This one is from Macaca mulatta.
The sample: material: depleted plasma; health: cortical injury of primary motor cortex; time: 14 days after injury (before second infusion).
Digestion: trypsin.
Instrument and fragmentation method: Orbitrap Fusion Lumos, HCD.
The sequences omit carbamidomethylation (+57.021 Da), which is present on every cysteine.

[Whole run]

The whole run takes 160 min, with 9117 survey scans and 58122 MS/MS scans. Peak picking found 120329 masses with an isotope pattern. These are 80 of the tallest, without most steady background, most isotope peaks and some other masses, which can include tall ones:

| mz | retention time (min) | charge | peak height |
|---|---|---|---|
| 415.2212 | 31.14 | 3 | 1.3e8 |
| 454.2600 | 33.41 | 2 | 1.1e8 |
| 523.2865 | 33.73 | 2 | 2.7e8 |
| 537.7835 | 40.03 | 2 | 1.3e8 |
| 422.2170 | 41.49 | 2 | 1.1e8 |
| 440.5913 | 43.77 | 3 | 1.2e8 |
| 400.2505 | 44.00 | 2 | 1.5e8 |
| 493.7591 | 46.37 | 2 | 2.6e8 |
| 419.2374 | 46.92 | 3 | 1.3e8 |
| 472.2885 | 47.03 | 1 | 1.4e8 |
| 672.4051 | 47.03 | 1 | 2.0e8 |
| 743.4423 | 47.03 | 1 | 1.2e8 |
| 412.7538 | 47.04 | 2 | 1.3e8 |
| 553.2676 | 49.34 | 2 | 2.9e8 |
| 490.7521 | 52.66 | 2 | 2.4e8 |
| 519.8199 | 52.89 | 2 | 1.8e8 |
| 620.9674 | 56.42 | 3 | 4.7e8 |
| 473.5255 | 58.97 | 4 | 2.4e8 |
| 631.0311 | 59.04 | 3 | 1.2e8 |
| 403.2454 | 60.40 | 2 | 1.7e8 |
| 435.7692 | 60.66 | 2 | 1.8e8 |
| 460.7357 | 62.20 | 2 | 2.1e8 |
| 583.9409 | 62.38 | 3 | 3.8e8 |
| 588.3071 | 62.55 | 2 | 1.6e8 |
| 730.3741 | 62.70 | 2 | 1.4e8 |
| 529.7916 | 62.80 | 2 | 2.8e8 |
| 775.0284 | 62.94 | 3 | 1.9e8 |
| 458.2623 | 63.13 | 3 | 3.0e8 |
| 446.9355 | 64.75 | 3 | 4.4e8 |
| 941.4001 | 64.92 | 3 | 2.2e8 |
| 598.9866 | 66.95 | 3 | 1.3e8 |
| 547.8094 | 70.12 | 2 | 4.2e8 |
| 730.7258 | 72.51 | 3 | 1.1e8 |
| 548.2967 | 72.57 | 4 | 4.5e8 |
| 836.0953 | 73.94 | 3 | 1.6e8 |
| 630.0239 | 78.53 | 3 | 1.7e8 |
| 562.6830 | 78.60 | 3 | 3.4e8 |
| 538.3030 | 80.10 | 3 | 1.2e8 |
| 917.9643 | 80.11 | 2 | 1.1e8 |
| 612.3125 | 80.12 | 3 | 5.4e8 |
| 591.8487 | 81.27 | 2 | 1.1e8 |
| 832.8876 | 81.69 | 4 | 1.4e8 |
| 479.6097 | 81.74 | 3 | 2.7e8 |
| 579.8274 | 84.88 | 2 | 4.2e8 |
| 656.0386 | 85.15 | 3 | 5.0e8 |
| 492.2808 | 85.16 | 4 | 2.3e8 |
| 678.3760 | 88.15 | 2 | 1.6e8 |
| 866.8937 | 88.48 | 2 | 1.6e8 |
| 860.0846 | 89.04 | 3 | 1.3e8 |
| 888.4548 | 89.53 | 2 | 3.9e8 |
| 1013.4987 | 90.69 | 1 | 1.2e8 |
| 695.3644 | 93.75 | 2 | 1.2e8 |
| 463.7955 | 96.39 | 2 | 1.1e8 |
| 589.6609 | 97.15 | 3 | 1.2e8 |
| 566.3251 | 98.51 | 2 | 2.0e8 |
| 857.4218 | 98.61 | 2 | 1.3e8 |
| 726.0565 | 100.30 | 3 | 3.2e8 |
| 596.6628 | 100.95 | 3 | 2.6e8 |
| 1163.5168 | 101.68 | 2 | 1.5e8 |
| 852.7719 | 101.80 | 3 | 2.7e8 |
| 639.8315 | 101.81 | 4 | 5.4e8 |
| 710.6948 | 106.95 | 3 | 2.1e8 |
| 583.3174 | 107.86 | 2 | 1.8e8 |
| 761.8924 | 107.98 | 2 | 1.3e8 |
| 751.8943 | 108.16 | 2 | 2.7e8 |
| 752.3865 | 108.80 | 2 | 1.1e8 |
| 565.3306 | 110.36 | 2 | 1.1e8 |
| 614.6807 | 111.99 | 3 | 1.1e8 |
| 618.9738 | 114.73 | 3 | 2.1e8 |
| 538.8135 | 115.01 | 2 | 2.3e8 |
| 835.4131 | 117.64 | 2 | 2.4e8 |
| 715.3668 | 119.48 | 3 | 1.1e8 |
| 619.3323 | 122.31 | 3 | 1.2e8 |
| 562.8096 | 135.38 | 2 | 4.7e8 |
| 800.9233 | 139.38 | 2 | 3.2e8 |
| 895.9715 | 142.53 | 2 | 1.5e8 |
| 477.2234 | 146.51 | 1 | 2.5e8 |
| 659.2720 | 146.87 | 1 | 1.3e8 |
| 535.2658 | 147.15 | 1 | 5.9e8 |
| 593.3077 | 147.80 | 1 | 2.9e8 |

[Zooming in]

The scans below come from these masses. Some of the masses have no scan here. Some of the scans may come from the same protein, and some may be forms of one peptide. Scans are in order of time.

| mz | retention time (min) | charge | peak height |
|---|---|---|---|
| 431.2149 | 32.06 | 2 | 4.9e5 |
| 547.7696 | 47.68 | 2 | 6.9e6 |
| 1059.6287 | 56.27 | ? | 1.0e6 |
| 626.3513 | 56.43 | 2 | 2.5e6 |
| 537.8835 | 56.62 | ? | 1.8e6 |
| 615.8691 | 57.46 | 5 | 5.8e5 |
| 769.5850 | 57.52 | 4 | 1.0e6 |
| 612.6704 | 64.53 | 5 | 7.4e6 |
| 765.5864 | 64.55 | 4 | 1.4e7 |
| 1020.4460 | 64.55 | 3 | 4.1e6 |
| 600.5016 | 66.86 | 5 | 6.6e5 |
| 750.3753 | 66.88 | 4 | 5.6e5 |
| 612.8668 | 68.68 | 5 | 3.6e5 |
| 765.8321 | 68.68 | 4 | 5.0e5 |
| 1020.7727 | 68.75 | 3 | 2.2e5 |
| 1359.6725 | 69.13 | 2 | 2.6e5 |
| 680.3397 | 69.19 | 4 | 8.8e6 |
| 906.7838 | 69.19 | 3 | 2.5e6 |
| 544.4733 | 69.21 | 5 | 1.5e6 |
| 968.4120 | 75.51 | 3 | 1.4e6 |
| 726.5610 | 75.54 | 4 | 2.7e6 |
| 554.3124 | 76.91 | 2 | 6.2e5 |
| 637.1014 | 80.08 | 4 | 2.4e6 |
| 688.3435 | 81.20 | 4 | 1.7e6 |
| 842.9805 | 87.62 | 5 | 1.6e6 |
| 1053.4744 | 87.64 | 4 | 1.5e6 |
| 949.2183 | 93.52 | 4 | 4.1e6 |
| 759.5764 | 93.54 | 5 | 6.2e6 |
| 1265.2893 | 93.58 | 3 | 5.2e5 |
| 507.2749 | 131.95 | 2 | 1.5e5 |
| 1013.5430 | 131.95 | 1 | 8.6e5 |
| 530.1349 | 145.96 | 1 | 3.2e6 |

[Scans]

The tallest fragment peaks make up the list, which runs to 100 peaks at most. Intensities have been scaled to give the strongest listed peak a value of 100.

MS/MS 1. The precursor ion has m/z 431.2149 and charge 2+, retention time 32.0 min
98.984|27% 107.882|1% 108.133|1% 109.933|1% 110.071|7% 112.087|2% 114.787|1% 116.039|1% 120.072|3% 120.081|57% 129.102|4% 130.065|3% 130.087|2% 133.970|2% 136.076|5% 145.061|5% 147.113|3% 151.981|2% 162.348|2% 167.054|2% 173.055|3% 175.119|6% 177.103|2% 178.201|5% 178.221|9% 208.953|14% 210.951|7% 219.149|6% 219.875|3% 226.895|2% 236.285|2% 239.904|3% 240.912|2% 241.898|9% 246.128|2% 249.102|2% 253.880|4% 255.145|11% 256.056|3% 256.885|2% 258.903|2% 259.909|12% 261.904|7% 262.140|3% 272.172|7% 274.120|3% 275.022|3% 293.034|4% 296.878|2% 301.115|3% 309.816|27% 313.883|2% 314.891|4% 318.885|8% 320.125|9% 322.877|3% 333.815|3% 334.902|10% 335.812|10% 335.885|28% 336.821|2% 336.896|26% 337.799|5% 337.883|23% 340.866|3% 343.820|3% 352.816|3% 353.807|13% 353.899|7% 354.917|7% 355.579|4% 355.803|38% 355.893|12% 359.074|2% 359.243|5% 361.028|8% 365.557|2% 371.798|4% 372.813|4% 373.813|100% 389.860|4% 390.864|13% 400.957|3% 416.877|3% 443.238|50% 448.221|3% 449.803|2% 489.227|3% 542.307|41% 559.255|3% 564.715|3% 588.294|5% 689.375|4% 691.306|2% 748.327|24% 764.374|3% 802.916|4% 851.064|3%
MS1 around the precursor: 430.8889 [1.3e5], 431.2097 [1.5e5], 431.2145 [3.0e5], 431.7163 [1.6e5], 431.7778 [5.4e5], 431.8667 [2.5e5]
Peptide candidates:
1. DGFVGNPR (95%)
Fragment matches:
* 120.081 = F immonium
* 443.238 = y4
* 542.307 = y5
* 255.145 = y2-NH3
* 320.125 = b3
* 272.172 = y2
* 175.119 = y1
* 145.061 = a2
* 689.375 = y6
* 173.055 = b2
* 112.087 = R-NH3 immonium

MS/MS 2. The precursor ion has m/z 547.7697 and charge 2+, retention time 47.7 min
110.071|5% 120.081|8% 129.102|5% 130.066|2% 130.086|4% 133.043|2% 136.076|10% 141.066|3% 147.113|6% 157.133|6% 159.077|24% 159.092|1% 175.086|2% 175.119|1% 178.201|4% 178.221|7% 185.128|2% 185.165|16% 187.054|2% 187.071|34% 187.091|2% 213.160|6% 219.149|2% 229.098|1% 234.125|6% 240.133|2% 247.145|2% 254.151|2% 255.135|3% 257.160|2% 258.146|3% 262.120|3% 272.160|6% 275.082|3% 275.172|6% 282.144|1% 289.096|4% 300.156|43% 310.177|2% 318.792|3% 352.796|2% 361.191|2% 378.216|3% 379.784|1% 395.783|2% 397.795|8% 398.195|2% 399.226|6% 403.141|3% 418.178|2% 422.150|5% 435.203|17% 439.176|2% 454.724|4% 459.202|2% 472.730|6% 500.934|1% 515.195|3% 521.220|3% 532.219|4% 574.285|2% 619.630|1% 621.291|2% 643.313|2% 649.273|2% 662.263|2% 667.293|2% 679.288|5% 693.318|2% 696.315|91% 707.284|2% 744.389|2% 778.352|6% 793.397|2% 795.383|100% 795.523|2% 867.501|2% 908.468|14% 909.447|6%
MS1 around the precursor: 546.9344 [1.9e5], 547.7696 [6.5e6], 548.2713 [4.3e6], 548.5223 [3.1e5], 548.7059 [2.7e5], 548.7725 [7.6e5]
Peptide candidates:
1. DAIVFNCQK (99%)
Fragment matches:
* 795.383 = y6
* 696.315 = y5
* 300.156 = b3
* 187.071 = b2
* 159.077 = a2
* 435.203 = y3
* 185.165 = int. IV-CO
* 908.468 = y7
* 120.081 = F immonium
* 778.352 = y6-NH3
* 272.160 = a3
* 234.125 = int. FN-CO
* 399.226 = b4
* 157.133 = int. AI-CO
* 275.172 = y2
* 147.113 = y1
* 213.160 = int. IV
* 679.288 = y5-NH3
* 422.150 = int. FNC
* 129.102 = y1-H2O
* 532.219 = y4-NH3
* 289.096 = int. CQ
* 130.086 = y1-NH3
* 521.220 = int. VFNC
* 262.120 = int. FN
* 275.082 = int. NC
* 403.141 = int. NCQ
* 258.146 = y2-NH3
* 418.178 = y3-NH3
* 257.160 = y2-H2O
* 219.149 = int. VF-CO
* 398.195 = y6^2+
* 247.145 = int. VF
* 185.128 = int. AI
* 361.191 = int. VFN
* 643.313 = b6-NH3
* 133.043 = C(cam) immonium
* 282.144 = b3-H2O

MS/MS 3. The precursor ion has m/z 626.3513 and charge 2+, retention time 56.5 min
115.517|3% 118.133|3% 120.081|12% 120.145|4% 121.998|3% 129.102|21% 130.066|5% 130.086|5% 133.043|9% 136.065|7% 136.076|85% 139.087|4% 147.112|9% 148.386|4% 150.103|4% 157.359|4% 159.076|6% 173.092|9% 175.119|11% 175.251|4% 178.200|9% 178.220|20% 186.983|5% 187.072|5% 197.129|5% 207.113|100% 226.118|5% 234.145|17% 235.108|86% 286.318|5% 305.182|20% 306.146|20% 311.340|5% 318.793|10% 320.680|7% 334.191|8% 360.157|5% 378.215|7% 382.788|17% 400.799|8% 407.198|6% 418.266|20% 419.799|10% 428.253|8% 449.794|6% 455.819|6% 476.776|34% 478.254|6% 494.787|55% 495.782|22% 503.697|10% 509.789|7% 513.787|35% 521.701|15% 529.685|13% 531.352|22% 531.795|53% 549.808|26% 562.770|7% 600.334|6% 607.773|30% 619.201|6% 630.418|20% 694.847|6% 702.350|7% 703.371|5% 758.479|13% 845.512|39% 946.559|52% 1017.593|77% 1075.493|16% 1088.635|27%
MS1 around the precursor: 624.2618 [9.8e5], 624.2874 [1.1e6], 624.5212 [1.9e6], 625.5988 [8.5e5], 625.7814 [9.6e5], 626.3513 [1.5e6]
Peptide candidates:
1. YAATSQVLLASK (99%)
Fragment matches:
* 207.113 = a2
* 235.108 = b2
* 136.076 = Y immonium
* 1017.593 = y10
* 946.559 = y9
* 845.512 = y8
* 1088.635 = y11
* 531.352 = y5
* 129.102 = y1-H2O
* 305.182 = y3
* 306.146 = b3
* 418.266 = y4
* 630.418 = y6
* 234.145 = y2
* 758.479 = y7
* 147.112 = y1
* 173.092 = int. AT
* 428.253 = int. SQVL
* 407.198 = b4
* 159.076 = int. AS
* 130.086 = y1-NH3

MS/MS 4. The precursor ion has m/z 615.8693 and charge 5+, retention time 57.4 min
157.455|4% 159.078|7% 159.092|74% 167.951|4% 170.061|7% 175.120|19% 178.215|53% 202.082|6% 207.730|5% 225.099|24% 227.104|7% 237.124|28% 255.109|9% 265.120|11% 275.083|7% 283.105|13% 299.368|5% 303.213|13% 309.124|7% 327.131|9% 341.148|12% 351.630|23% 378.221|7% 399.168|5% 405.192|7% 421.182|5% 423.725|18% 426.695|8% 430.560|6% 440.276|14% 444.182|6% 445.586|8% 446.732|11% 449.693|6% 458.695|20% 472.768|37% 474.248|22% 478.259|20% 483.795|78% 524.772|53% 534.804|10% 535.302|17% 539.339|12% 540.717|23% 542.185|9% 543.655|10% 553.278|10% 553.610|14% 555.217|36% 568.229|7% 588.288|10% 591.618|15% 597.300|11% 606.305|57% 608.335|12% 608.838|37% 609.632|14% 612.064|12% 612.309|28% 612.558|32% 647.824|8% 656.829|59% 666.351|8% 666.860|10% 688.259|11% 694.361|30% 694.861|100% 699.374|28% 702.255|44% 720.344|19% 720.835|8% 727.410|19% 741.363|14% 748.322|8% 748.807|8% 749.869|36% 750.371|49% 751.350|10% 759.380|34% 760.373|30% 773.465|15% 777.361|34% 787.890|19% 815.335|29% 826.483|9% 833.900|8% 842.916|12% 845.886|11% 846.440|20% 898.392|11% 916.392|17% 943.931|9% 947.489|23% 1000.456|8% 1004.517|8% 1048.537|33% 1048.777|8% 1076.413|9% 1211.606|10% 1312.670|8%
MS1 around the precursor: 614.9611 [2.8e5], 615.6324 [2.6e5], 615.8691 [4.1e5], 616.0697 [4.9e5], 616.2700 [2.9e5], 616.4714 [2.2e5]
Peptide candidates:
1. SHSDQM[Oxidation]LTCNSDGQWTYTTFCVHKR (99%)
Fragment matches:
* 159.092 = W immonium
* 656.829 = y10^2+
* 606.305 = y9^2+
* 524.772 = y8^2+
* 750.371 = y11^2+ 13C
* 702.255 = b6
* 555.217 = b5
* 749.869 = y11^2+
* 1048.537 = y8
* 815.335 = b7
* 699.374 = y5
* 237.124 = int. TY-CO
* 225.099 = b2
* 351.630 = b6^2+
* 947.489 = y7
* 474.248 = y7^2+
* 846.440 = y6
* 458.695 = b8^2+
* 175.120 = y1
* 423.725 = y6^2+
* 916.392 = b8
* 440.276 = y3
* 741.363 = y11-NH3^2+
* 303.213 = y2
* 539.339 = y4
* 597.300 = y9-H2O^2+
* 265.120 = int. TY
* 1211.606 = y9
* 1076.413 = b9
* 1000.456 = y16^2+
* 647.824 = y10-H2O^2+
* 833.900 = y13-NH3^2+
* 275.083 = int. CN
* 202.082 = int. NS
* 449.693 = b8-H2O^2+
* 399.168 = b7-H2O^2+

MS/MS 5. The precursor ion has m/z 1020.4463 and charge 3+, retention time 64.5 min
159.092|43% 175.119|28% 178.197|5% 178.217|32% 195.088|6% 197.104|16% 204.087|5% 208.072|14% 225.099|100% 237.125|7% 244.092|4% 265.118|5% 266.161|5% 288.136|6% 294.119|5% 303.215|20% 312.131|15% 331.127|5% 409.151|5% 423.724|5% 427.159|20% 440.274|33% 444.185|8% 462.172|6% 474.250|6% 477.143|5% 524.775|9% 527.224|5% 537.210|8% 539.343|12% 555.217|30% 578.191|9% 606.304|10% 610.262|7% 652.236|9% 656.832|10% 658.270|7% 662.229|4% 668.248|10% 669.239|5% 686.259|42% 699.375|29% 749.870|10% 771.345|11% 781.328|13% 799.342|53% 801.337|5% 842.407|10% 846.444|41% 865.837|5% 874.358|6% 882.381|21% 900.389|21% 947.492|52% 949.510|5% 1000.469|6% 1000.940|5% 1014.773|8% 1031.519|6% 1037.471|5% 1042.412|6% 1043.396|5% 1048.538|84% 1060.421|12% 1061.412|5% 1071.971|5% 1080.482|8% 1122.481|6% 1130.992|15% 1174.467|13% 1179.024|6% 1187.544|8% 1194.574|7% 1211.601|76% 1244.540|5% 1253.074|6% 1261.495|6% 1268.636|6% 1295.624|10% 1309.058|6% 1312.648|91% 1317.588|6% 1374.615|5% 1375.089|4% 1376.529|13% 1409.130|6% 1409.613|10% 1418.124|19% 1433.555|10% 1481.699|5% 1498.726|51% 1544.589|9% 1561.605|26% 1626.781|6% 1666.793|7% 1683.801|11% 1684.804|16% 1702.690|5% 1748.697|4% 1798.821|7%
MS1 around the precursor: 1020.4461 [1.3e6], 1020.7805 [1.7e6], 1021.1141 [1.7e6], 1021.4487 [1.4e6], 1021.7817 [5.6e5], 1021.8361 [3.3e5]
Compared with scan 4, the neutral mass is about 15.99 Da lighter. Recurring here: that scan's y7^2+, y8, y8^2+, y9, y9^2+, y10^2+, y11^2+ and y16^2+. Shifted by that mass: that scan's b6 to 686.259, b7 to 799.342, b8 to 900.389, b9 to 1060.421.
Peptide candidates:
1. SHSDQMLTCNSDGQWTYTTFCVHKR (99%)
Fragment matches:
* 225.099 = b2
* 1312.648 = y10
* 1048.538 = y8
* 1211.601 = y9
* 799.342 = b7
* 947.492 = y7
* 1498.726 = y11
* 159.092 = W immonium
* 686.259 = b6
* 846.444 = y6
* 440.274 = y3
* 555.217 = b5
* 699.375 = y5
* 175.119 = y1
* 1561.605 = b14
* 900.389 = b8
* 882.381 = b8-H2O
* 303.215 = y2
* 427.159 = b4
* 1418.124 = y23^2+
* 1684.804 = y13 13C
* 197.104 = a2
* 312.131 = b3
* 1130.992 = y18^2+
* 1174.467 = b10
* 781.328 = b7-H2O
* 1376.529 = b12
* 1060.421 = b9
* 539.343 = y4
* 1683.801 = y13
* 771.345 = a7
* 606.304 = y9^2+
* 842.407 = y13^2+
* 749.870 = y11^2+
* 656.832 = y10^2+
* 1409.613 = y23-NH3^2+
* 668.248 = b6-H2O
* 1295.624 = y10-NH3
* 1433.555 = b13
* 1544.589 = b14-NH3
* 524.775 = y8^2+
* 1014.773 = prec-NH3^3+
* 537.210 = b5-H2O
* 1187.544 = y19^2+
* 1080.482 = y17^2+
* 237.125 = int. TY-CO
* 1798.821 = y14
* 1194.574 = y9-NH3
* 1666.793 = y13-NH3
* 1253.074 = y20^2+
* 1122.481 = y18-NH3^2+
* 288.136 = int. WT
* 474.250 = y7^2+
* 1031.519 = y8-NH3
* 1261.495 = b11
* 1000.469 = y16^2+
* 1626.781 = y12
* 1042.412 = b9-H2O
* 1179.024 = y19-NH3^2+
* 1409.130 = y23-H2O^2+
* 1071.971 = y17-NH3^2+
* 527.224 = a5
* 1481.699 = y11-NH3
* 477.143 = int. CNSD
* 1374.615 = y22^2+
* 331.127 = int. SDQ
* 294.119 = b3-H2O
* 423.724 = y6^2+
* 669.239 = b6-NH3
* 409.151 = b4-H2O
* 1244.540 = y20-NH3^2+
* 265.118 = int. TY
* 266.161 = int. HK
* 1043.396 = b9-NH3
* 865.837 = b15-NH3^2+
* 244.092 = int. DQ

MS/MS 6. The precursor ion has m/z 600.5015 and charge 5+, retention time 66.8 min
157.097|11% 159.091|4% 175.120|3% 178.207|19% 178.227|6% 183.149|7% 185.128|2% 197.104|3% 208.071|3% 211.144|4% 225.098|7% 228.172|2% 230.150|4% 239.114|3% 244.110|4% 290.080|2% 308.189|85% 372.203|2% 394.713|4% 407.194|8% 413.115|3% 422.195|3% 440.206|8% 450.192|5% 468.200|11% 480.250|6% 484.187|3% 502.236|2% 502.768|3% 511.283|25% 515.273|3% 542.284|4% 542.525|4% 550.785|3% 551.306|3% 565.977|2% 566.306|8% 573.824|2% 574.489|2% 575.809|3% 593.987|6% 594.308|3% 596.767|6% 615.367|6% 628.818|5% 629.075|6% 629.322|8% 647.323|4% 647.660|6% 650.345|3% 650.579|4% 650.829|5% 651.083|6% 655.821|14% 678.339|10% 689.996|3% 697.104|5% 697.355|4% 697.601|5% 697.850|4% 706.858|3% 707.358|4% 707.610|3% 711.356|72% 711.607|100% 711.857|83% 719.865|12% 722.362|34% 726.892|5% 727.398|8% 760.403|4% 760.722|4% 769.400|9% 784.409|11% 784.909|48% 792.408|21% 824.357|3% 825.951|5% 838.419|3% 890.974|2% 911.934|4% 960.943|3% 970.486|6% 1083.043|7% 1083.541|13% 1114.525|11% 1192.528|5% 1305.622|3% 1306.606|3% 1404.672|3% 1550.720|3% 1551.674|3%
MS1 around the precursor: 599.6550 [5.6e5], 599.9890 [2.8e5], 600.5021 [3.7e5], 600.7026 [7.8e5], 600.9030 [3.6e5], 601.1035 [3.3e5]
Peptide candidates:
1. GVGWSHPLPQCEIVKCEPPPDIRNGR (99%)
Fragment matches:
* 308.189 = y5^2+
* 711.857 = y12-NH3^2+ 13C
* 711.356 = y12-NH3^2+
* 722.362 = y18^3+
* 511.283 = y9^2+
* 792.408 = y20^3+
* 655.821 = y11^2+
* 1083.541 = y18^2+ 13C
* 719.865 = y12^2+
* 468.200 = int. GWSH
* 157.097 = b2
* 769.400 = y13^2+
* 407.194 = int. PPPD
* 1083.043 = y18^2+
* 593.987 = y15^3+
* 480.250 = y12^3+
* 970.486 = y16^2+
* 615.367 = y5
* 647.660 = y16^3+ 13C
* 825.951 = y14^2+
* 647.323 = y16^3+
* 159.091 = W immonium
* 760.403 = y13-H2O^2+
* 689.996 = y17^3+
* 502.768 = y9-NH3^2+
* 175.120 = y1
* 484.187 = int. CEPP
* 575.809 = y10^2+
* 502.236 = int. CEIV

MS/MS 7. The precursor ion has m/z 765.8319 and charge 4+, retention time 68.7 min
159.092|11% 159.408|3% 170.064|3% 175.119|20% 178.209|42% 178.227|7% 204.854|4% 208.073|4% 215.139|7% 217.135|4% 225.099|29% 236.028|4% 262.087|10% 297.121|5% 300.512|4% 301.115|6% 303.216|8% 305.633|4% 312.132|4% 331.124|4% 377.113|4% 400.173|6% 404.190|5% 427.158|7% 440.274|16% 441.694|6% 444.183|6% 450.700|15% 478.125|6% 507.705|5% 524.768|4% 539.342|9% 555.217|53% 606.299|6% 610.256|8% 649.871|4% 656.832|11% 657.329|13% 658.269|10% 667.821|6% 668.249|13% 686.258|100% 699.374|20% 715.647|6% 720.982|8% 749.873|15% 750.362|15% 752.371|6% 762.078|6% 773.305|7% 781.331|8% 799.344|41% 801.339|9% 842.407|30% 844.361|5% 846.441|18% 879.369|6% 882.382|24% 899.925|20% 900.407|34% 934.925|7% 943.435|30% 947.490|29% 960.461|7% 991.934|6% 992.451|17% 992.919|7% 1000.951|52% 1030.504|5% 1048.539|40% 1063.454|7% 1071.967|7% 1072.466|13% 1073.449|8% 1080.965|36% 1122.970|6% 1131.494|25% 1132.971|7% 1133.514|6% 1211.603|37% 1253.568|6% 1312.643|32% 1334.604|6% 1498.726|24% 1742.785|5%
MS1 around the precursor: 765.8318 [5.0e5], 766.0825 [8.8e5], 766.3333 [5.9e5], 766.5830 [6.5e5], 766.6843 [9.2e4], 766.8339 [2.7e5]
Relative to scan 5, this peptide measures about 0.98 Da heavier. Shared peaks include scan 5's y8^2+, y9, y9^2+, y10, y10^2+, y11, y11^2+ and y13^2+. Moved by the same mass, divided by the ion's charge: scan 5's y16^2+ to 1000.951, y17^2+ to 1080.965, y18^2+ to 1131.494, y20^2+ to 1253.568.
Peptide candidates:
1. SHSDQMLTCN[Deamidated]SDGQWTYTTFCVHKR (99%)
Fragment matches:
* 686.258 = b6
* 555.217 = b5
* 1000.951 = y16^2+
* 799.344 = b7
* 1048.539 = y8
* 1211.603 = y9
* 1080.965 = y17^2+
* 1312.643 = y10
* 943.435 = y15^2+
* 842.407 = y13^2+
* 947.490 = y7
* 225.099 = b2
* 1131.494 = y18^2+
* 1498.726 = y11
* 882.382 = b8-H2O
* 899.925 = y14^2+
* 175.119 = y1
* 699.374 = y5
* 846.441 = y6
* 992.451 = y16-NH3^2+
* 440.274 = y3
* 749.873 = y11^2+
* 450.700 = b8^2+
* 1072.466 = y17-NH3^2+
* 668.249 = b6-H2O
* 657.329 = y10^2+ 13C
* 656.832 = y10^2+
* 159.092 = W immonium
* 262.087 = int. TC
* 539.342 = y4
* 303.216 = y2
* 781.331 = b7-H2O
* 720.982 = y17^3+
* 215.139 = int. LT
* 1071.967 = y17-H2O^2+
* 934.925 = y15-NH3^2+
* 427.158 = b4
* 441.694 = b8-H2O^2+
* 606.299 = y9^2+
* 1122.970 = y18-NH3^2+
* 478.125 = int. CN[Deamidated]SD
* 400.173 = b7^2+
* 991.934 = y16-H2O^2+
* 1253.568 = y20^2+
* 301.115 = int. DGQ
* 312.132 = b3
* 377.113 = int. TCN[Deamidated]
* 524.768 = y8^2+
* 331.124 = int. SDQ

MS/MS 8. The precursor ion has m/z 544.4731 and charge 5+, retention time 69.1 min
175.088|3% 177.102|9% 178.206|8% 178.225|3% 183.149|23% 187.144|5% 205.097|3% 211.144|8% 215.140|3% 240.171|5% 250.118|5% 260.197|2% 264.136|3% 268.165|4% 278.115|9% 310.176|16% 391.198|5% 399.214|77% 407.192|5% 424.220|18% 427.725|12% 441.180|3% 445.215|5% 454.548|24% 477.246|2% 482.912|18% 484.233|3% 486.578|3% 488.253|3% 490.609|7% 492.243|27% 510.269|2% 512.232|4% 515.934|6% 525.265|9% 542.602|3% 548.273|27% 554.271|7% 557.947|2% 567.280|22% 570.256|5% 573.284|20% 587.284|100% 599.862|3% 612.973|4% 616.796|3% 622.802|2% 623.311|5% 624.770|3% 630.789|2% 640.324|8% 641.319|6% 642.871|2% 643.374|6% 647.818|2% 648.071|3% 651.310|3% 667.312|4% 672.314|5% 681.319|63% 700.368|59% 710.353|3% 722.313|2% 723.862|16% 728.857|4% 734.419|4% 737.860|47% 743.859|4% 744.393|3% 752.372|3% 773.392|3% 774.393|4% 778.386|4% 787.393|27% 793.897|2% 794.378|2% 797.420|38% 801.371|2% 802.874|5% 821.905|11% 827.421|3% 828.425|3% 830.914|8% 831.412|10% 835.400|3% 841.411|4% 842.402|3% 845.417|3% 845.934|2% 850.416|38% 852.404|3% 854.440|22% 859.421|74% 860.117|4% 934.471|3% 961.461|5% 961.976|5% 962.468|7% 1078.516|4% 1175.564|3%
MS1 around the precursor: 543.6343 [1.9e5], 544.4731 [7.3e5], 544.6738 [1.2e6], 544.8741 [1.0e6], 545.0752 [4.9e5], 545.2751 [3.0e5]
Peptide candidates:
1. ITCHKPDVSHGEIVSGFGPIYNYK (99%)
Fragment matches:
* 587.284 = y4
* 399.214 = y6^2+
* 859.421 = b16^2+
* 681.319 = b12^2+
* 700.368 = y5
* 737.860 = b13^2+
* 850.416 = b16-H2O^2+
* 797.420 = y6
* 787.393 = b14^2+
* 492.243 = b13^3+
* 454.548 = b12^3+
* 183.149 = int. PI-CO
* 854.440 = y7
* 573.284 = y10^2+
* 424.220 = y3
* 310.176 = y2
* 427.725 = y7^2+
* 821.905 = b15-H2O^2+
* 831.412 = b15^2+ 13C
* 177.102 = int. GF-CO
* 278.115 = int. YN
* 525.265 = b14^3+
* 211.144 = int. PI
* 640.324 = b5
* 830.914 = b15^2+
* 554.271 = b15^3+
* 641.319 = b18^3+
* 570.256 = y4-NH3
* 407.192 = y3-NH3
* 961.461 = b18^2+
* 391.198 = int. IYN
* 250.118 = int. YN-CO
* 187.144 = a2
* 672.314 = b12-H2O^2+
* 728.857 = b13-H2O^2+
* 268.165 = int. GPI
* 512.232 = b4
* 778.386 = b14-H2O^2+
* 205.097 = int. GF
* 488.253 = int. PIYN
* 616.796 = b11^2+
* 835.400 = y22^3+
* 441.180 = int. YNY
* 484.233 = a4
* 215.140 = b2
* 651.310 = int. PIYNY
* 1175.564 = b10
* 852.404 = b7

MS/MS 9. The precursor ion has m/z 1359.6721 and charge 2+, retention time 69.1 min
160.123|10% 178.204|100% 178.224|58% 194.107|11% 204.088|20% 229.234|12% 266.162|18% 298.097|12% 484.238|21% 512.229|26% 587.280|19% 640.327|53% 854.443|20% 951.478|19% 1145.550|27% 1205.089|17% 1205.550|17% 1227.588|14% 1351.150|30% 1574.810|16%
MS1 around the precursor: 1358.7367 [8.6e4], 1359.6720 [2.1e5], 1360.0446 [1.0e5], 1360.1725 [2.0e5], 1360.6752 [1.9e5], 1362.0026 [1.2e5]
Same neutral mass as scan 8, at another charge and at about the same time. The peaks in common include that scan's b4, b5, y4 and y7.
Peptide candidates:
1. ITCHKPDVSHGEIVSGFGPIYNYK (90%)
Fragment matches:
* 640.327 = b5
* 1351.150 = prec-NH3^2+
* 1145.550 = y10
* 512.229 = b4
* 484.238 = a4
* 854.443 = y7
* 951.478 = b8
* 587.280 = y4
* 266.162 = int. HK
* 1205.089 = b22^2+
* 1227.588 = y11-NH3
* 298.097 = int. CH

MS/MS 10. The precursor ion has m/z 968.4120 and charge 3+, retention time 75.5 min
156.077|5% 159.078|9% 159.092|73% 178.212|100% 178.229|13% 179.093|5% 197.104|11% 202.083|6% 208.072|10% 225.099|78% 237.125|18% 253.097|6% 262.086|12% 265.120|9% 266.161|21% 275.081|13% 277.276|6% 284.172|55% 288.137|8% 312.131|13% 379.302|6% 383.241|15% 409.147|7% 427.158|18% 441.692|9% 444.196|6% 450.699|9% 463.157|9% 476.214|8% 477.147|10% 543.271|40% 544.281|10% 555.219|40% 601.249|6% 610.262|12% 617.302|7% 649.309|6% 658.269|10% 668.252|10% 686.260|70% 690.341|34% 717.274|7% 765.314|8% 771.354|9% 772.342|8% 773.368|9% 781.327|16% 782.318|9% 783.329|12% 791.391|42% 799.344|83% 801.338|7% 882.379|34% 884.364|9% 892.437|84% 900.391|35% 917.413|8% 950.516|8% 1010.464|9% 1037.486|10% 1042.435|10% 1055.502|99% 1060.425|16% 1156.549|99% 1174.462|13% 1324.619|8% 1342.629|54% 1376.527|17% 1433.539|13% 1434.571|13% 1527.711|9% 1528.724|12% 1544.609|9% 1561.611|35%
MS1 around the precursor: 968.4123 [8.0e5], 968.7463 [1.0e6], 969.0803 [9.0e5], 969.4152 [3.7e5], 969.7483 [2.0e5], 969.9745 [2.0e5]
Against scan 5, the neutral mass is about 156.10 Da lighter. The peaks in common include that scan's b6, b7, b8, b9, b10, b12, b13 and b14. Moved by the same mass: that scan's y3 to 284.172 (y2 here), y4 to 383.241 (y3 here), y5 to 543.271 (y4 here), y6 to 690.341 (y5 here), y7 to 791.391 (y6 here).
Peptide candidates:
1. SHSDQMLTCNSDGQWTYTTFCVHK (99%)
Fragment matches:
* 1156.549 = y9
* 1055.502 = y8
* 892.437 = y7
* 799.344 = b7
* 225.099 = b2
* 159.092 = W immonium
* 686.260 = b6
* 284.172 = y2
* 1342.629 = y10
* 791.391 = y6
* 555.219 = b5
* 543.271 = y4
* 1561.611 = b14
* 900.391 = b8
* 690.341 = y5
* 882.379 = b8-H2O
* 266.161 = y2-H2O
* 237.125 = int. TY-CO
* 427.158 = b4
* 1376.527 = b12
* 1060.425 = b9
* 781.327 = b7-H2O
* 383.241 = y3
* 312.131 = b3
* 1433.539 = b13
* 275.081 = int. CN
* 1174.462 = b10
* 262.086 = int. TC
* 1528.724 = y12 13C
* 197.104 = a2
* 1037.486 = y8-H2O
* 668.252 = b6-H2O
* 782.318 = b7-NH3
* 450.699 = b8^2+
* 265.120 = int. TY
* 441.692 = b8-H2O^2+
* 1527.711 = y12
* 1324.619 = y10-H2O
* 288.137 = int. WT
* 409.147 = b4-H2O
* 717.274 = b13^2+
* 202.083 = int. NS

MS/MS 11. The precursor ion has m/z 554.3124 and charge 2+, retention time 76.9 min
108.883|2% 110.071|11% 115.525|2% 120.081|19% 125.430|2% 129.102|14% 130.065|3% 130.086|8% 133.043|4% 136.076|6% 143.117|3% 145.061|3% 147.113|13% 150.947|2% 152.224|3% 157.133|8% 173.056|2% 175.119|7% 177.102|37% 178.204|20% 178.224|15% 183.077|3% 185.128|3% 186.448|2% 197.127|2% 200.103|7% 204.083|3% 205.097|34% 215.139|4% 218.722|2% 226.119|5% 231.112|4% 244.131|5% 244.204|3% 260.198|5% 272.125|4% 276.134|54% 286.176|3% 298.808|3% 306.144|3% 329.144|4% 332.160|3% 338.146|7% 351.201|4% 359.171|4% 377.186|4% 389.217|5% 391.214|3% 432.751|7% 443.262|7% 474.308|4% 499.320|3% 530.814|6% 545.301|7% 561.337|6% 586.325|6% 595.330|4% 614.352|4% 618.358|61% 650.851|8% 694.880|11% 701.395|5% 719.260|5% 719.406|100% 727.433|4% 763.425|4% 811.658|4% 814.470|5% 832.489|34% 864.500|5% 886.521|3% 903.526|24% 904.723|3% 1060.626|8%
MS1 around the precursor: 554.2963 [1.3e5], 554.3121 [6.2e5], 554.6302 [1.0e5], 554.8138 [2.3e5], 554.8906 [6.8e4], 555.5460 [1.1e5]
Peptide candidates:
1. GFALTGSSVIR (99%)
Fragment matches:
* 719.406 = y7
* 618.358 = y6
* 276.134 = b3
* 177.102 = a2
* 205.097 = b2
* 832.489 = y8
* 903.526 = y9
* 120.081 = F immonium
* 157.133 = int. AL-CO
* 175.119 = y1
* 443.262 = y9-H2O^2+
* 561.337 = y5
* 701.395 = y7-H2O
* 389.217 = b4
* 215.139 = int. LT
* 474.308 = y4
* 351.201 = y7-H2O^2+
* 185.128 = int. AL
* 286.176 = int. ALT
* 145.061 = int. GS
* 197.127 = int. LT-H2O

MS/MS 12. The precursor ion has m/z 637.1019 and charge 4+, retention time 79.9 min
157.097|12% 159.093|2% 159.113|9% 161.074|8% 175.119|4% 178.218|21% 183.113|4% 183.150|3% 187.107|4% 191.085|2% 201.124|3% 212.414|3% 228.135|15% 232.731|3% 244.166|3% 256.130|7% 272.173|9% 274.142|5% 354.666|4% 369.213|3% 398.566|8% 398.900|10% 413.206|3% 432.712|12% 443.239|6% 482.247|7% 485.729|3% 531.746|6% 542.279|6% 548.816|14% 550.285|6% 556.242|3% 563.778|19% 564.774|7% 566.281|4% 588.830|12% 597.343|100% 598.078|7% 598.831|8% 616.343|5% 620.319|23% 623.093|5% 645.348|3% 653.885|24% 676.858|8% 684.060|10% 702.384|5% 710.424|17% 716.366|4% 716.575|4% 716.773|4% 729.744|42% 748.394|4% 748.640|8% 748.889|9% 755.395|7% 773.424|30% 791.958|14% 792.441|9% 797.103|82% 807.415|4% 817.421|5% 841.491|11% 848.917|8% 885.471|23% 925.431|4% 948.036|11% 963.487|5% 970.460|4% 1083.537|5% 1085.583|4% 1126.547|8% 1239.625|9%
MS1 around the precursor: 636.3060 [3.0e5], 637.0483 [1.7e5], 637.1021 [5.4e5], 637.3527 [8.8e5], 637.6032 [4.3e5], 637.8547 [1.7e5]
Peptide candidates:
1. GVAMHRPDVYLLPPAREQLNLR (99%)
Fragment matches:
* 597.343 = y10^2+
* 797.103 = y20^3+
* 729.744 = y18^3+
* 773.424 = y19^3+
* 653.885 = y11^2+
* 620.319 = b11^2+
* 563.778 = b10^2+
* 710.424 = y12^2+
* 228.135 = b3
* 548.816 = y9^2+
* 791.958 = y13^2+
* 157.097 = b2
* 588.830 = y10-NH3^2+
* 432.712 = b8^2+
* 841.491 = y14^2+
* 398.900 = y10^3+ 13C
* 684.060 = y17^3+
* 1239.625 = b11
* 398.566 = y10^3+
* 1126.547 = b10
* 676.858 = b12^2+
* 482.247 = b9^2+
* 598.078 = y20^4+
* 963.487 = b9
* 175.119 = y1

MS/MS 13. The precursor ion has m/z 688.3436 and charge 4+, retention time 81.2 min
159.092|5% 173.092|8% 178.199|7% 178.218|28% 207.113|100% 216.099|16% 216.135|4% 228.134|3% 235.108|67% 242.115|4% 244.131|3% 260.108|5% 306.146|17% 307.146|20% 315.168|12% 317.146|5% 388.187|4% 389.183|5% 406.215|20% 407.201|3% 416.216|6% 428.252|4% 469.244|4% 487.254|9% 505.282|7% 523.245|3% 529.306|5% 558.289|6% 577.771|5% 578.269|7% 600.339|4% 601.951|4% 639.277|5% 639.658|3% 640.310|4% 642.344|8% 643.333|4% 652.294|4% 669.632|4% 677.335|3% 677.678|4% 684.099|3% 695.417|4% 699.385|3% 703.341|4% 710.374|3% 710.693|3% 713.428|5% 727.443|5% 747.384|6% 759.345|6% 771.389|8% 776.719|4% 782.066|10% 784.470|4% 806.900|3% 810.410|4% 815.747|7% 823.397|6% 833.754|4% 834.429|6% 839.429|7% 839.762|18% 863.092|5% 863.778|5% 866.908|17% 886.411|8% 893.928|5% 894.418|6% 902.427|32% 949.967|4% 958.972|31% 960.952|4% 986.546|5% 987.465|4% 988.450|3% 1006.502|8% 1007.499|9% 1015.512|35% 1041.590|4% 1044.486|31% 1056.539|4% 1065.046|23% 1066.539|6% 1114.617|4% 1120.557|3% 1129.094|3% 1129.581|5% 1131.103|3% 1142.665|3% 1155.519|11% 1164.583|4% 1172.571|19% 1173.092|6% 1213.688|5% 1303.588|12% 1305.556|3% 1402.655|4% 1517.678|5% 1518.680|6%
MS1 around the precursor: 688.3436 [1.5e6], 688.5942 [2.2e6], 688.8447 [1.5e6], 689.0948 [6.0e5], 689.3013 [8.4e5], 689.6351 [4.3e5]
Against scan 3, this peptide measures about 1498.66 Da heavier. Recurring here: scan 3's b2, b3 and b4.
Peptide candidates:
1. YAATSQVLLASKDVMQGTDEHVVCK (99%)
Fragment matches:
* 207.113 = a2
* 235.108 = b2
* 1015.512 = y18^2+
* 902.427 = y16^2+
* 1044.486 = y9
* 958.972 = y17^2+
* 1065.046 = y19^2+
* 307.146 = y2
* 406.215 = y3
* 839.762 = y23^3+ 13C
* 306.146 = b3
* 866.908 = y15^2+
* 216.099 = int. SQ
* 1303.588 = y11
* 315.168 = int. SQV
* 1155.519 = y10-NH3
* 782.066 = y21^3+
* 642.344 = y5
* 886.411 = y7
* 771.389 = y6
* 1006.502 = y18-H2O^2+
* 173.092 = int. AT
* 505.282 = y4
* 839.429 = y23^3+
* 815.747 = y22^3+
* 578.269 = y15^3+
* 759.345 = y13^2+
* 1518.680 = y13 13C
* 416.216 = int. TSQV
* 823.397 = y14^2+
* 834.429 = b8
* 1173.092 = b22^2+
* 317.146 = int. TSQ
* 1517.678 = y13
* 260.108 = int. MQ
* 389.183 = b4-H2O
* 577.771 = y10-H2O^2+
* 987.465 = y8
* 601.951 = y16^3+
* 216.135 = int. SK
* 652.294 = y11^2+
* 428.252 = int. SQVL
* 703.341 = b7-H2O
* 949.967 = y17-H2O^2+
* 388.187 = int. ATSQ
* 1056.539 = y19-NH3^2+
* 1164.583 = b22-NH3^2+
* 1402.655 = y12
* 228.134 = int. QV
* 710.374 = y19^3+
* 407.201 = b4
* 639.658 = y17^3+
* 684.099 = prec-NH3^4+
* 1120.557 = y20-NH3^2+
* 244.131 = int. KD
* 677.335 = y18^3+

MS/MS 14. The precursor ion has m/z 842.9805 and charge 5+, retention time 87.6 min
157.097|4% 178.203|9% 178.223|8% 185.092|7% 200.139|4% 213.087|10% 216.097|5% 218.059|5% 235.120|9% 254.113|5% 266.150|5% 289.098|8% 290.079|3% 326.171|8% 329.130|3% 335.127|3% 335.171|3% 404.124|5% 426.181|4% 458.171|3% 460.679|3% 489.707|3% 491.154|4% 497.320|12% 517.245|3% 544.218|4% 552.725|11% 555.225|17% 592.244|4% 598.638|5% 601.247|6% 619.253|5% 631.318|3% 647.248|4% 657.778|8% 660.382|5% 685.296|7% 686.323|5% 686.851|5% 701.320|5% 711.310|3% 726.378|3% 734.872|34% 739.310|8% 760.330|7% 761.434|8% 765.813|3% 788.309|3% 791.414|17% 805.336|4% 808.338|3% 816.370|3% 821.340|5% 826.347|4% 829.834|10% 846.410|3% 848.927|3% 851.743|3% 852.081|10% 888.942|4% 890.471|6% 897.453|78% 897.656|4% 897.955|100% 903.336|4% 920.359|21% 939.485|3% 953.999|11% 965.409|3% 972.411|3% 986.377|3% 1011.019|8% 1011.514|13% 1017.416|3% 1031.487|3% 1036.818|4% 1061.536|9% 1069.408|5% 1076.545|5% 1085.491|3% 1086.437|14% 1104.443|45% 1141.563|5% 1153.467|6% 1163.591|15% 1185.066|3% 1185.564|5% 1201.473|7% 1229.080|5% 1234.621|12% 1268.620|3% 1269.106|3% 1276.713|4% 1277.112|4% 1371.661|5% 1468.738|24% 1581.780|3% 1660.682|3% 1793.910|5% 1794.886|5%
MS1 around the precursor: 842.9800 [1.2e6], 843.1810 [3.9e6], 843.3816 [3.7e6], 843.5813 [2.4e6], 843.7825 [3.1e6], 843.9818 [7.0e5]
Peptide candidates:
1. CGADSKWDPSPPACEPSSCTNLPDIPHASWETYPRPK (99%)
Fragment matches:
* 897.955 = y15^2+ 13C
* 897.453 = y15^2+
* 1104.443 = b10
* 734.872 = y12^2+
* 1468.738 = y12
* 920.359 = b8
* 555.225 = int. PPACE
* 791.414 = y13^2+
* 1163.591 = y9
* 1086.437 = b10-H2O
* 1011.514 = y17^2+ 13C
* 1234.621 = y10
* 497.320 = y4
* 552.725 = b10^2+
* 953.999 = y16^2+
* 213.087 = int. DP
* 829.834 = b15^2+
* 235.120 = int. PH
* 1061.536 = y18^2+
* 1011.019 = y17^2+
* 326.171 = int. LPD
* 761.434 = y6
* 289.098 = b3
* 185.092 = int. PS
* 685.296 = b13^2+
* 601.247 = b11^2+
* 890.471 = y7
* 1076.545 = y8
* 619.253 = b6
* 598.638 = y15^3+
* 1141.563 = y19^2+
* 404.124 = b4
* 1185.564 = y20^2+ 13C
* 1793.910 = y15
* 218.059 = b2
* 266.150 = int. PPA
* 1371.661 = y11
* 216.097 = int. TN
* 660.382 = y5
* 647.248 = int. PSSCTN
* 426.181 = int. PPAC
* 805.336 = b7
* 592.244 = b11-H2O^2+
* 544.218 = b10-NH3^2+
* 1277.112 = y22^2+
* 491.154 = b5
* 888.942 = y15-NH3^2+
* 903.336 = b8-NH3
* 157.097 = int. PS-CO
* 965.409 = b18^2+
* 290.079 = int. CE
* 848.927 = y14^2+
* 458.171 = int. PACE
* 1268.620 = y22-NH3^2+
* 631.318 = int. PDIPHA
* 1185.066 = y20^2+
* 460.679 = b8^2+
* 517.245 = int. DSKW
* 851.743 = y22^3+
* 1017.416 = b9
* 329.130 = int. PAC
* 788.309 = b7-NH3

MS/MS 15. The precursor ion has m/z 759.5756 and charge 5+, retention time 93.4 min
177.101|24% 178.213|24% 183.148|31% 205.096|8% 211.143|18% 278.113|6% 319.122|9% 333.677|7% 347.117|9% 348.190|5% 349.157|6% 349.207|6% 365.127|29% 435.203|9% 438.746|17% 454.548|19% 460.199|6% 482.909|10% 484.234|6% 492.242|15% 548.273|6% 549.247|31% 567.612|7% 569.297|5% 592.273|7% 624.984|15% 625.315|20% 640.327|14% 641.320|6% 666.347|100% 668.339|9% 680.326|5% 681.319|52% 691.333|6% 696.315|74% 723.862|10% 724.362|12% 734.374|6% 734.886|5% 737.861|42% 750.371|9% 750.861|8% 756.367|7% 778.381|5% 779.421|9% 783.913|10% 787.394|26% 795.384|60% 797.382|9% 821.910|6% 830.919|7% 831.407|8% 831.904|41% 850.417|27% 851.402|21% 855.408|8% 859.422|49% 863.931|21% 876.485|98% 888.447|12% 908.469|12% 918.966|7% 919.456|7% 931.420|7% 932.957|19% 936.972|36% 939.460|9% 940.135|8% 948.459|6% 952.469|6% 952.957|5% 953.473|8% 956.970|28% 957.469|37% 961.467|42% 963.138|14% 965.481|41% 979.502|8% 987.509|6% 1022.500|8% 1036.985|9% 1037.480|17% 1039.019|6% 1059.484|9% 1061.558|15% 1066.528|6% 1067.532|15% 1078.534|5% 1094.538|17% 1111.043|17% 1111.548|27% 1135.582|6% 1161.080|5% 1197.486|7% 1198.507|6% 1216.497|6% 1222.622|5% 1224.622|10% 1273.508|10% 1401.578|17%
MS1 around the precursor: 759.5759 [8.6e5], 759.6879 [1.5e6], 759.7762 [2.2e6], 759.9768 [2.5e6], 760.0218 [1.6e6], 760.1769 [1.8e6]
Relative to scan 8, the neutral mass is about 1075.51 Da heavier. Recurring here: scan 8's b12^3+, b13^2+, b13^3+, b14^2+, b15^2+, b16^2+, b18^2+ and b18^3+. Moved by the same mass, divided by the ion's charge: scan 8's y6^2+ to 936.972 (y15^2+ here), y7^2+ to 965.481 (y16^2+ here), y10^2+ to 1111.043 (y19^2+ here).
Peptide candidates:
1. ITCHKPDVSHGEIVSGFGPIYNYKDAIVFNCQK (99%)
Fragment matches:
* 696.315 = y5
* 795.384 = y6
* 681.319 = b12^2+
* 859.422 = b16^2+
* 961.467 = b18^2+
* 737.861 = b13^2+
* 831.904 = y13^2+
* 965.481 = y16^2+
* 957.469 = y16-NH3^2+ 13C
* 936.972 = y15^2+
* 183.148 = int. PI-CO
* 549.247 = y4
* 956.970 = y16-NH3^2+
* 1111.548 = y19^2+ 13C
* 850.417 = b16-H2O^2+
* 787.394 = b14^2+
* 177.101 = int. GF-CO
* 625.315 = y15^3+ 13C
* 454.548 = b12^3+
* 932.957 = b17^2+
* 211.143 = int. PI
* 1094.538 = y9
* 1111.043 = y19^2+
* 1067.532 = y18^2+
* 492.242 = b13^3+
* 624.984 = y15^3+
* 640.327 = b5
* 888.447 = y14^2+
* 908.469 = y7
* 750.371 = y12^2+
* 435.203 = y3
* 979.502 = y8
* 205.096 = int. GF
* 830.919 = b15^2+
* 919.456 = y24^3+
* 1066.528 = b20^2+
* 641.320 = b18^3+
* 1039.019 = y17^2+
* 952.469 = b18-H2O^2+
* 821.910 = b15-H2O^2+
* 278.113 = int. YN
* 948.459 = y25^3+
* 1222.622 = y10
* 952.957 = b18-NH3^2+

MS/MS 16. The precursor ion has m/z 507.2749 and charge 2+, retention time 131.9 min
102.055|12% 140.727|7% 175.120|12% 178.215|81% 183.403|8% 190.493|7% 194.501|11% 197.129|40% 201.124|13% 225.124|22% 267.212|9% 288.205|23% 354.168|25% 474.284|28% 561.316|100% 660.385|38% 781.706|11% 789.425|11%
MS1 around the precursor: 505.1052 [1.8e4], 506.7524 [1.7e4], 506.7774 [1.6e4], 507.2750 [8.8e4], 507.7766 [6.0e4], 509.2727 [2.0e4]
Peptide candidates:
1. [Gln->pyro-Glu]-QIEVSWLR (99%)
Fragment matches:
* 561.316 = y4
* 197.129 = a2
* 660.385 = y5
* 474.284 = y3
* 354.168 = b3
* 288.205 = y2
* 225.124 = b2
* 175.120 = y1
* 102.055 = E immonium
* 789.425 = y6

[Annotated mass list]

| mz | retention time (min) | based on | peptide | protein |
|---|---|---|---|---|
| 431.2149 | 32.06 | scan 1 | DGFVGNPR | Ig-like domain-containing protein (G7MWV9) |
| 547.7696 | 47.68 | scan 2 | DAIVFNCQK | C4b-binding protein alpha chain (G7MEQ0) |
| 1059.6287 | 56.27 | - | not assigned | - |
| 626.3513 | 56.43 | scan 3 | YAATSQVLLASK | Ig-like domain-containing protein (G7MWV9) |
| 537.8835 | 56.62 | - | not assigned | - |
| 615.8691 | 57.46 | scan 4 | SHSDQM[Oxidation]LTCNSDGQWTYTTFCVHKR | C4b-binding protein alpha chain (G7MEQ0) |
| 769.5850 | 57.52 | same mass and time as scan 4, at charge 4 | SHSDQM[Oxidation]LTCNSDGQWTYTTFCVHKR | C4b-binding protein alpha chain (G7MEQ0) |
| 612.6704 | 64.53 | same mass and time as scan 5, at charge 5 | SHSDQMLTCNSDGQWTYTTFCVHKR | C4b-binding protein alpha chain (G7MEQ0) |
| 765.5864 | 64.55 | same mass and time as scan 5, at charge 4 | SHSDQMLTCNSDGQWTYTTFCVHKR | C4b-binding protein alpha chain (G7MEQ0) |
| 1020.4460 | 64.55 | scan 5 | SHSDQMLTCNSDGQWTYTTFCVHKR | C4b-binding protein alpha chain (G7MEQ0) |
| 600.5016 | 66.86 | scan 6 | GVGWSHPLPQCEIVKCEPPPDIRNGR | C4b-binding protein alpha chain (G7MEQ0) |
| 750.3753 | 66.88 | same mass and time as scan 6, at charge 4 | GVGWSHPLPQCEIVKCEPPPDIRNGR | C4b-binding protein alpha chain (G7MEQ0) |
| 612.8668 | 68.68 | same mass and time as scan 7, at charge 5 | SHSDQMLTCN[Deamidated]SDGQWTYTTFCVHKR | C4b-binding protein alpha chain (G7MEQ0) |
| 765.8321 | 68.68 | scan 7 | SHSDQMLTCN[Deamidated]SDGQWTYTTFCVHKR | C4b-binding protein alpha chain (G7MEQ0) |
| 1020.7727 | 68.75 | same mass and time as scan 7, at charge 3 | SHSDQMLTCN[Deamidated]SDGQWTYTTFCVHKR | C4b-binding protein alpha chain (G7MEQ0) |
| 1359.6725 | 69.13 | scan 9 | ITCHKPDVSHGEIVSGFGPIYNYK | C4b-binding protein alpha chain (G7MEQ0) |
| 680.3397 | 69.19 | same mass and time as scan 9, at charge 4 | ITCHKPDVSHGEIVSGFGPIYNYK | C4b-binding protein alpha chain (G7MEQ0) |
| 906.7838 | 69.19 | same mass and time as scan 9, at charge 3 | ITCHKPDVSHGEIVSGFGPIYNYK | C4b-binding protein alpha chain (G7MEQ0) |
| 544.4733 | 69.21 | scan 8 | ITCHKPDVSHGEIVSGFGPIYNYK | C4b-binding protein alpha chain (G7MEQ0) |
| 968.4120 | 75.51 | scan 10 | SHSDQMLTCNSDGQWTYTTFCVHK | C4b-binding protein alpha chain (G7MEQ0) |
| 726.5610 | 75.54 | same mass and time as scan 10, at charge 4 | SHSDQMLTCNSDGQWTYTTFCVHK | C4b-binding protein alpha chain (G7MEQ0) |
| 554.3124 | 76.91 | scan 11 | GFALTGSSVIR | C4b-binding protein alpha chain (G7MEQ0) |
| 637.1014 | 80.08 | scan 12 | GVAMHRPDVYLLPPAREQLNLR | Ig-like domain-containing protein (G7MWV9) |
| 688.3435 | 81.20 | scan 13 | YAATSQVLLASKDVMQGTDEHVVCK | Ig-like domain-containing protein (G7MWV9) |
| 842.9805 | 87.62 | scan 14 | CGADSKWDPSPPACEPSSCTNLPDIPHASWETYPRPK | C4b-binding protein alpha chain (G7MEQ0) |
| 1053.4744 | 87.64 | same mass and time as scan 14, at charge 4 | CGADSKWDPSPPACEPSSCTNLPDIPHASWETYPRPK | C4b-binding protein alpha chain (G7MEQ0) |
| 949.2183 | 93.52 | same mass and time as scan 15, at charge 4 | ITCHKPDVSHGEIVSGFGPIYNYKDAIVFNCQK | C4b-binding protein alpha chain (G7MEQ0) |
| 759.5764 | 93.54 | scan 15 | ITCHKPDVSHGEIVSGFGPIYNYKDAIVFNCQK | C4b-binding protein alpha chain (G7MEQ0) |
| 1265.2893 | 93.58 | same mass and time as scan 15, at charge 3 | ITCHKPDVSHGEIVSGFGPIYNYKDAIVFNCQK | C4b-binding protein alpha chain (G7MEQ0) |
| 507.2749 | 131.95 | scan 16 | [Gln->pyro-Glu]-QIEVSWLR | Ig-like domain-containing protein (G7MWV9) |
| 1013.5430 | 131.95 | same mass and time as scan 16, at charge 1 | [Gln->pyro-Glu]-QIEVSWLR | Ig-like domain-containing protein (G7MWV9) |
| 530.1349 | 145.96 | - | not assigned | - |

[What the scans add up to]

- Scans 1, 3, 12, 13 and 16: 5 peptides of Ig-like domain-containing protein (EGK_18625, G7MWV9). These scans cover residues 212-236, 268-275, 290-297 and 470-491 of its 600 residues.
- Scans 2, 4, 5, 6, 7, 8, 9, 10, 11, 14 and 15: 8 peptides of C4b-binding protein alpha chain (EGK_01711, G7MEQ0). These scans cover residues 161-185, 233-258 and 310-390 of its 670 residues.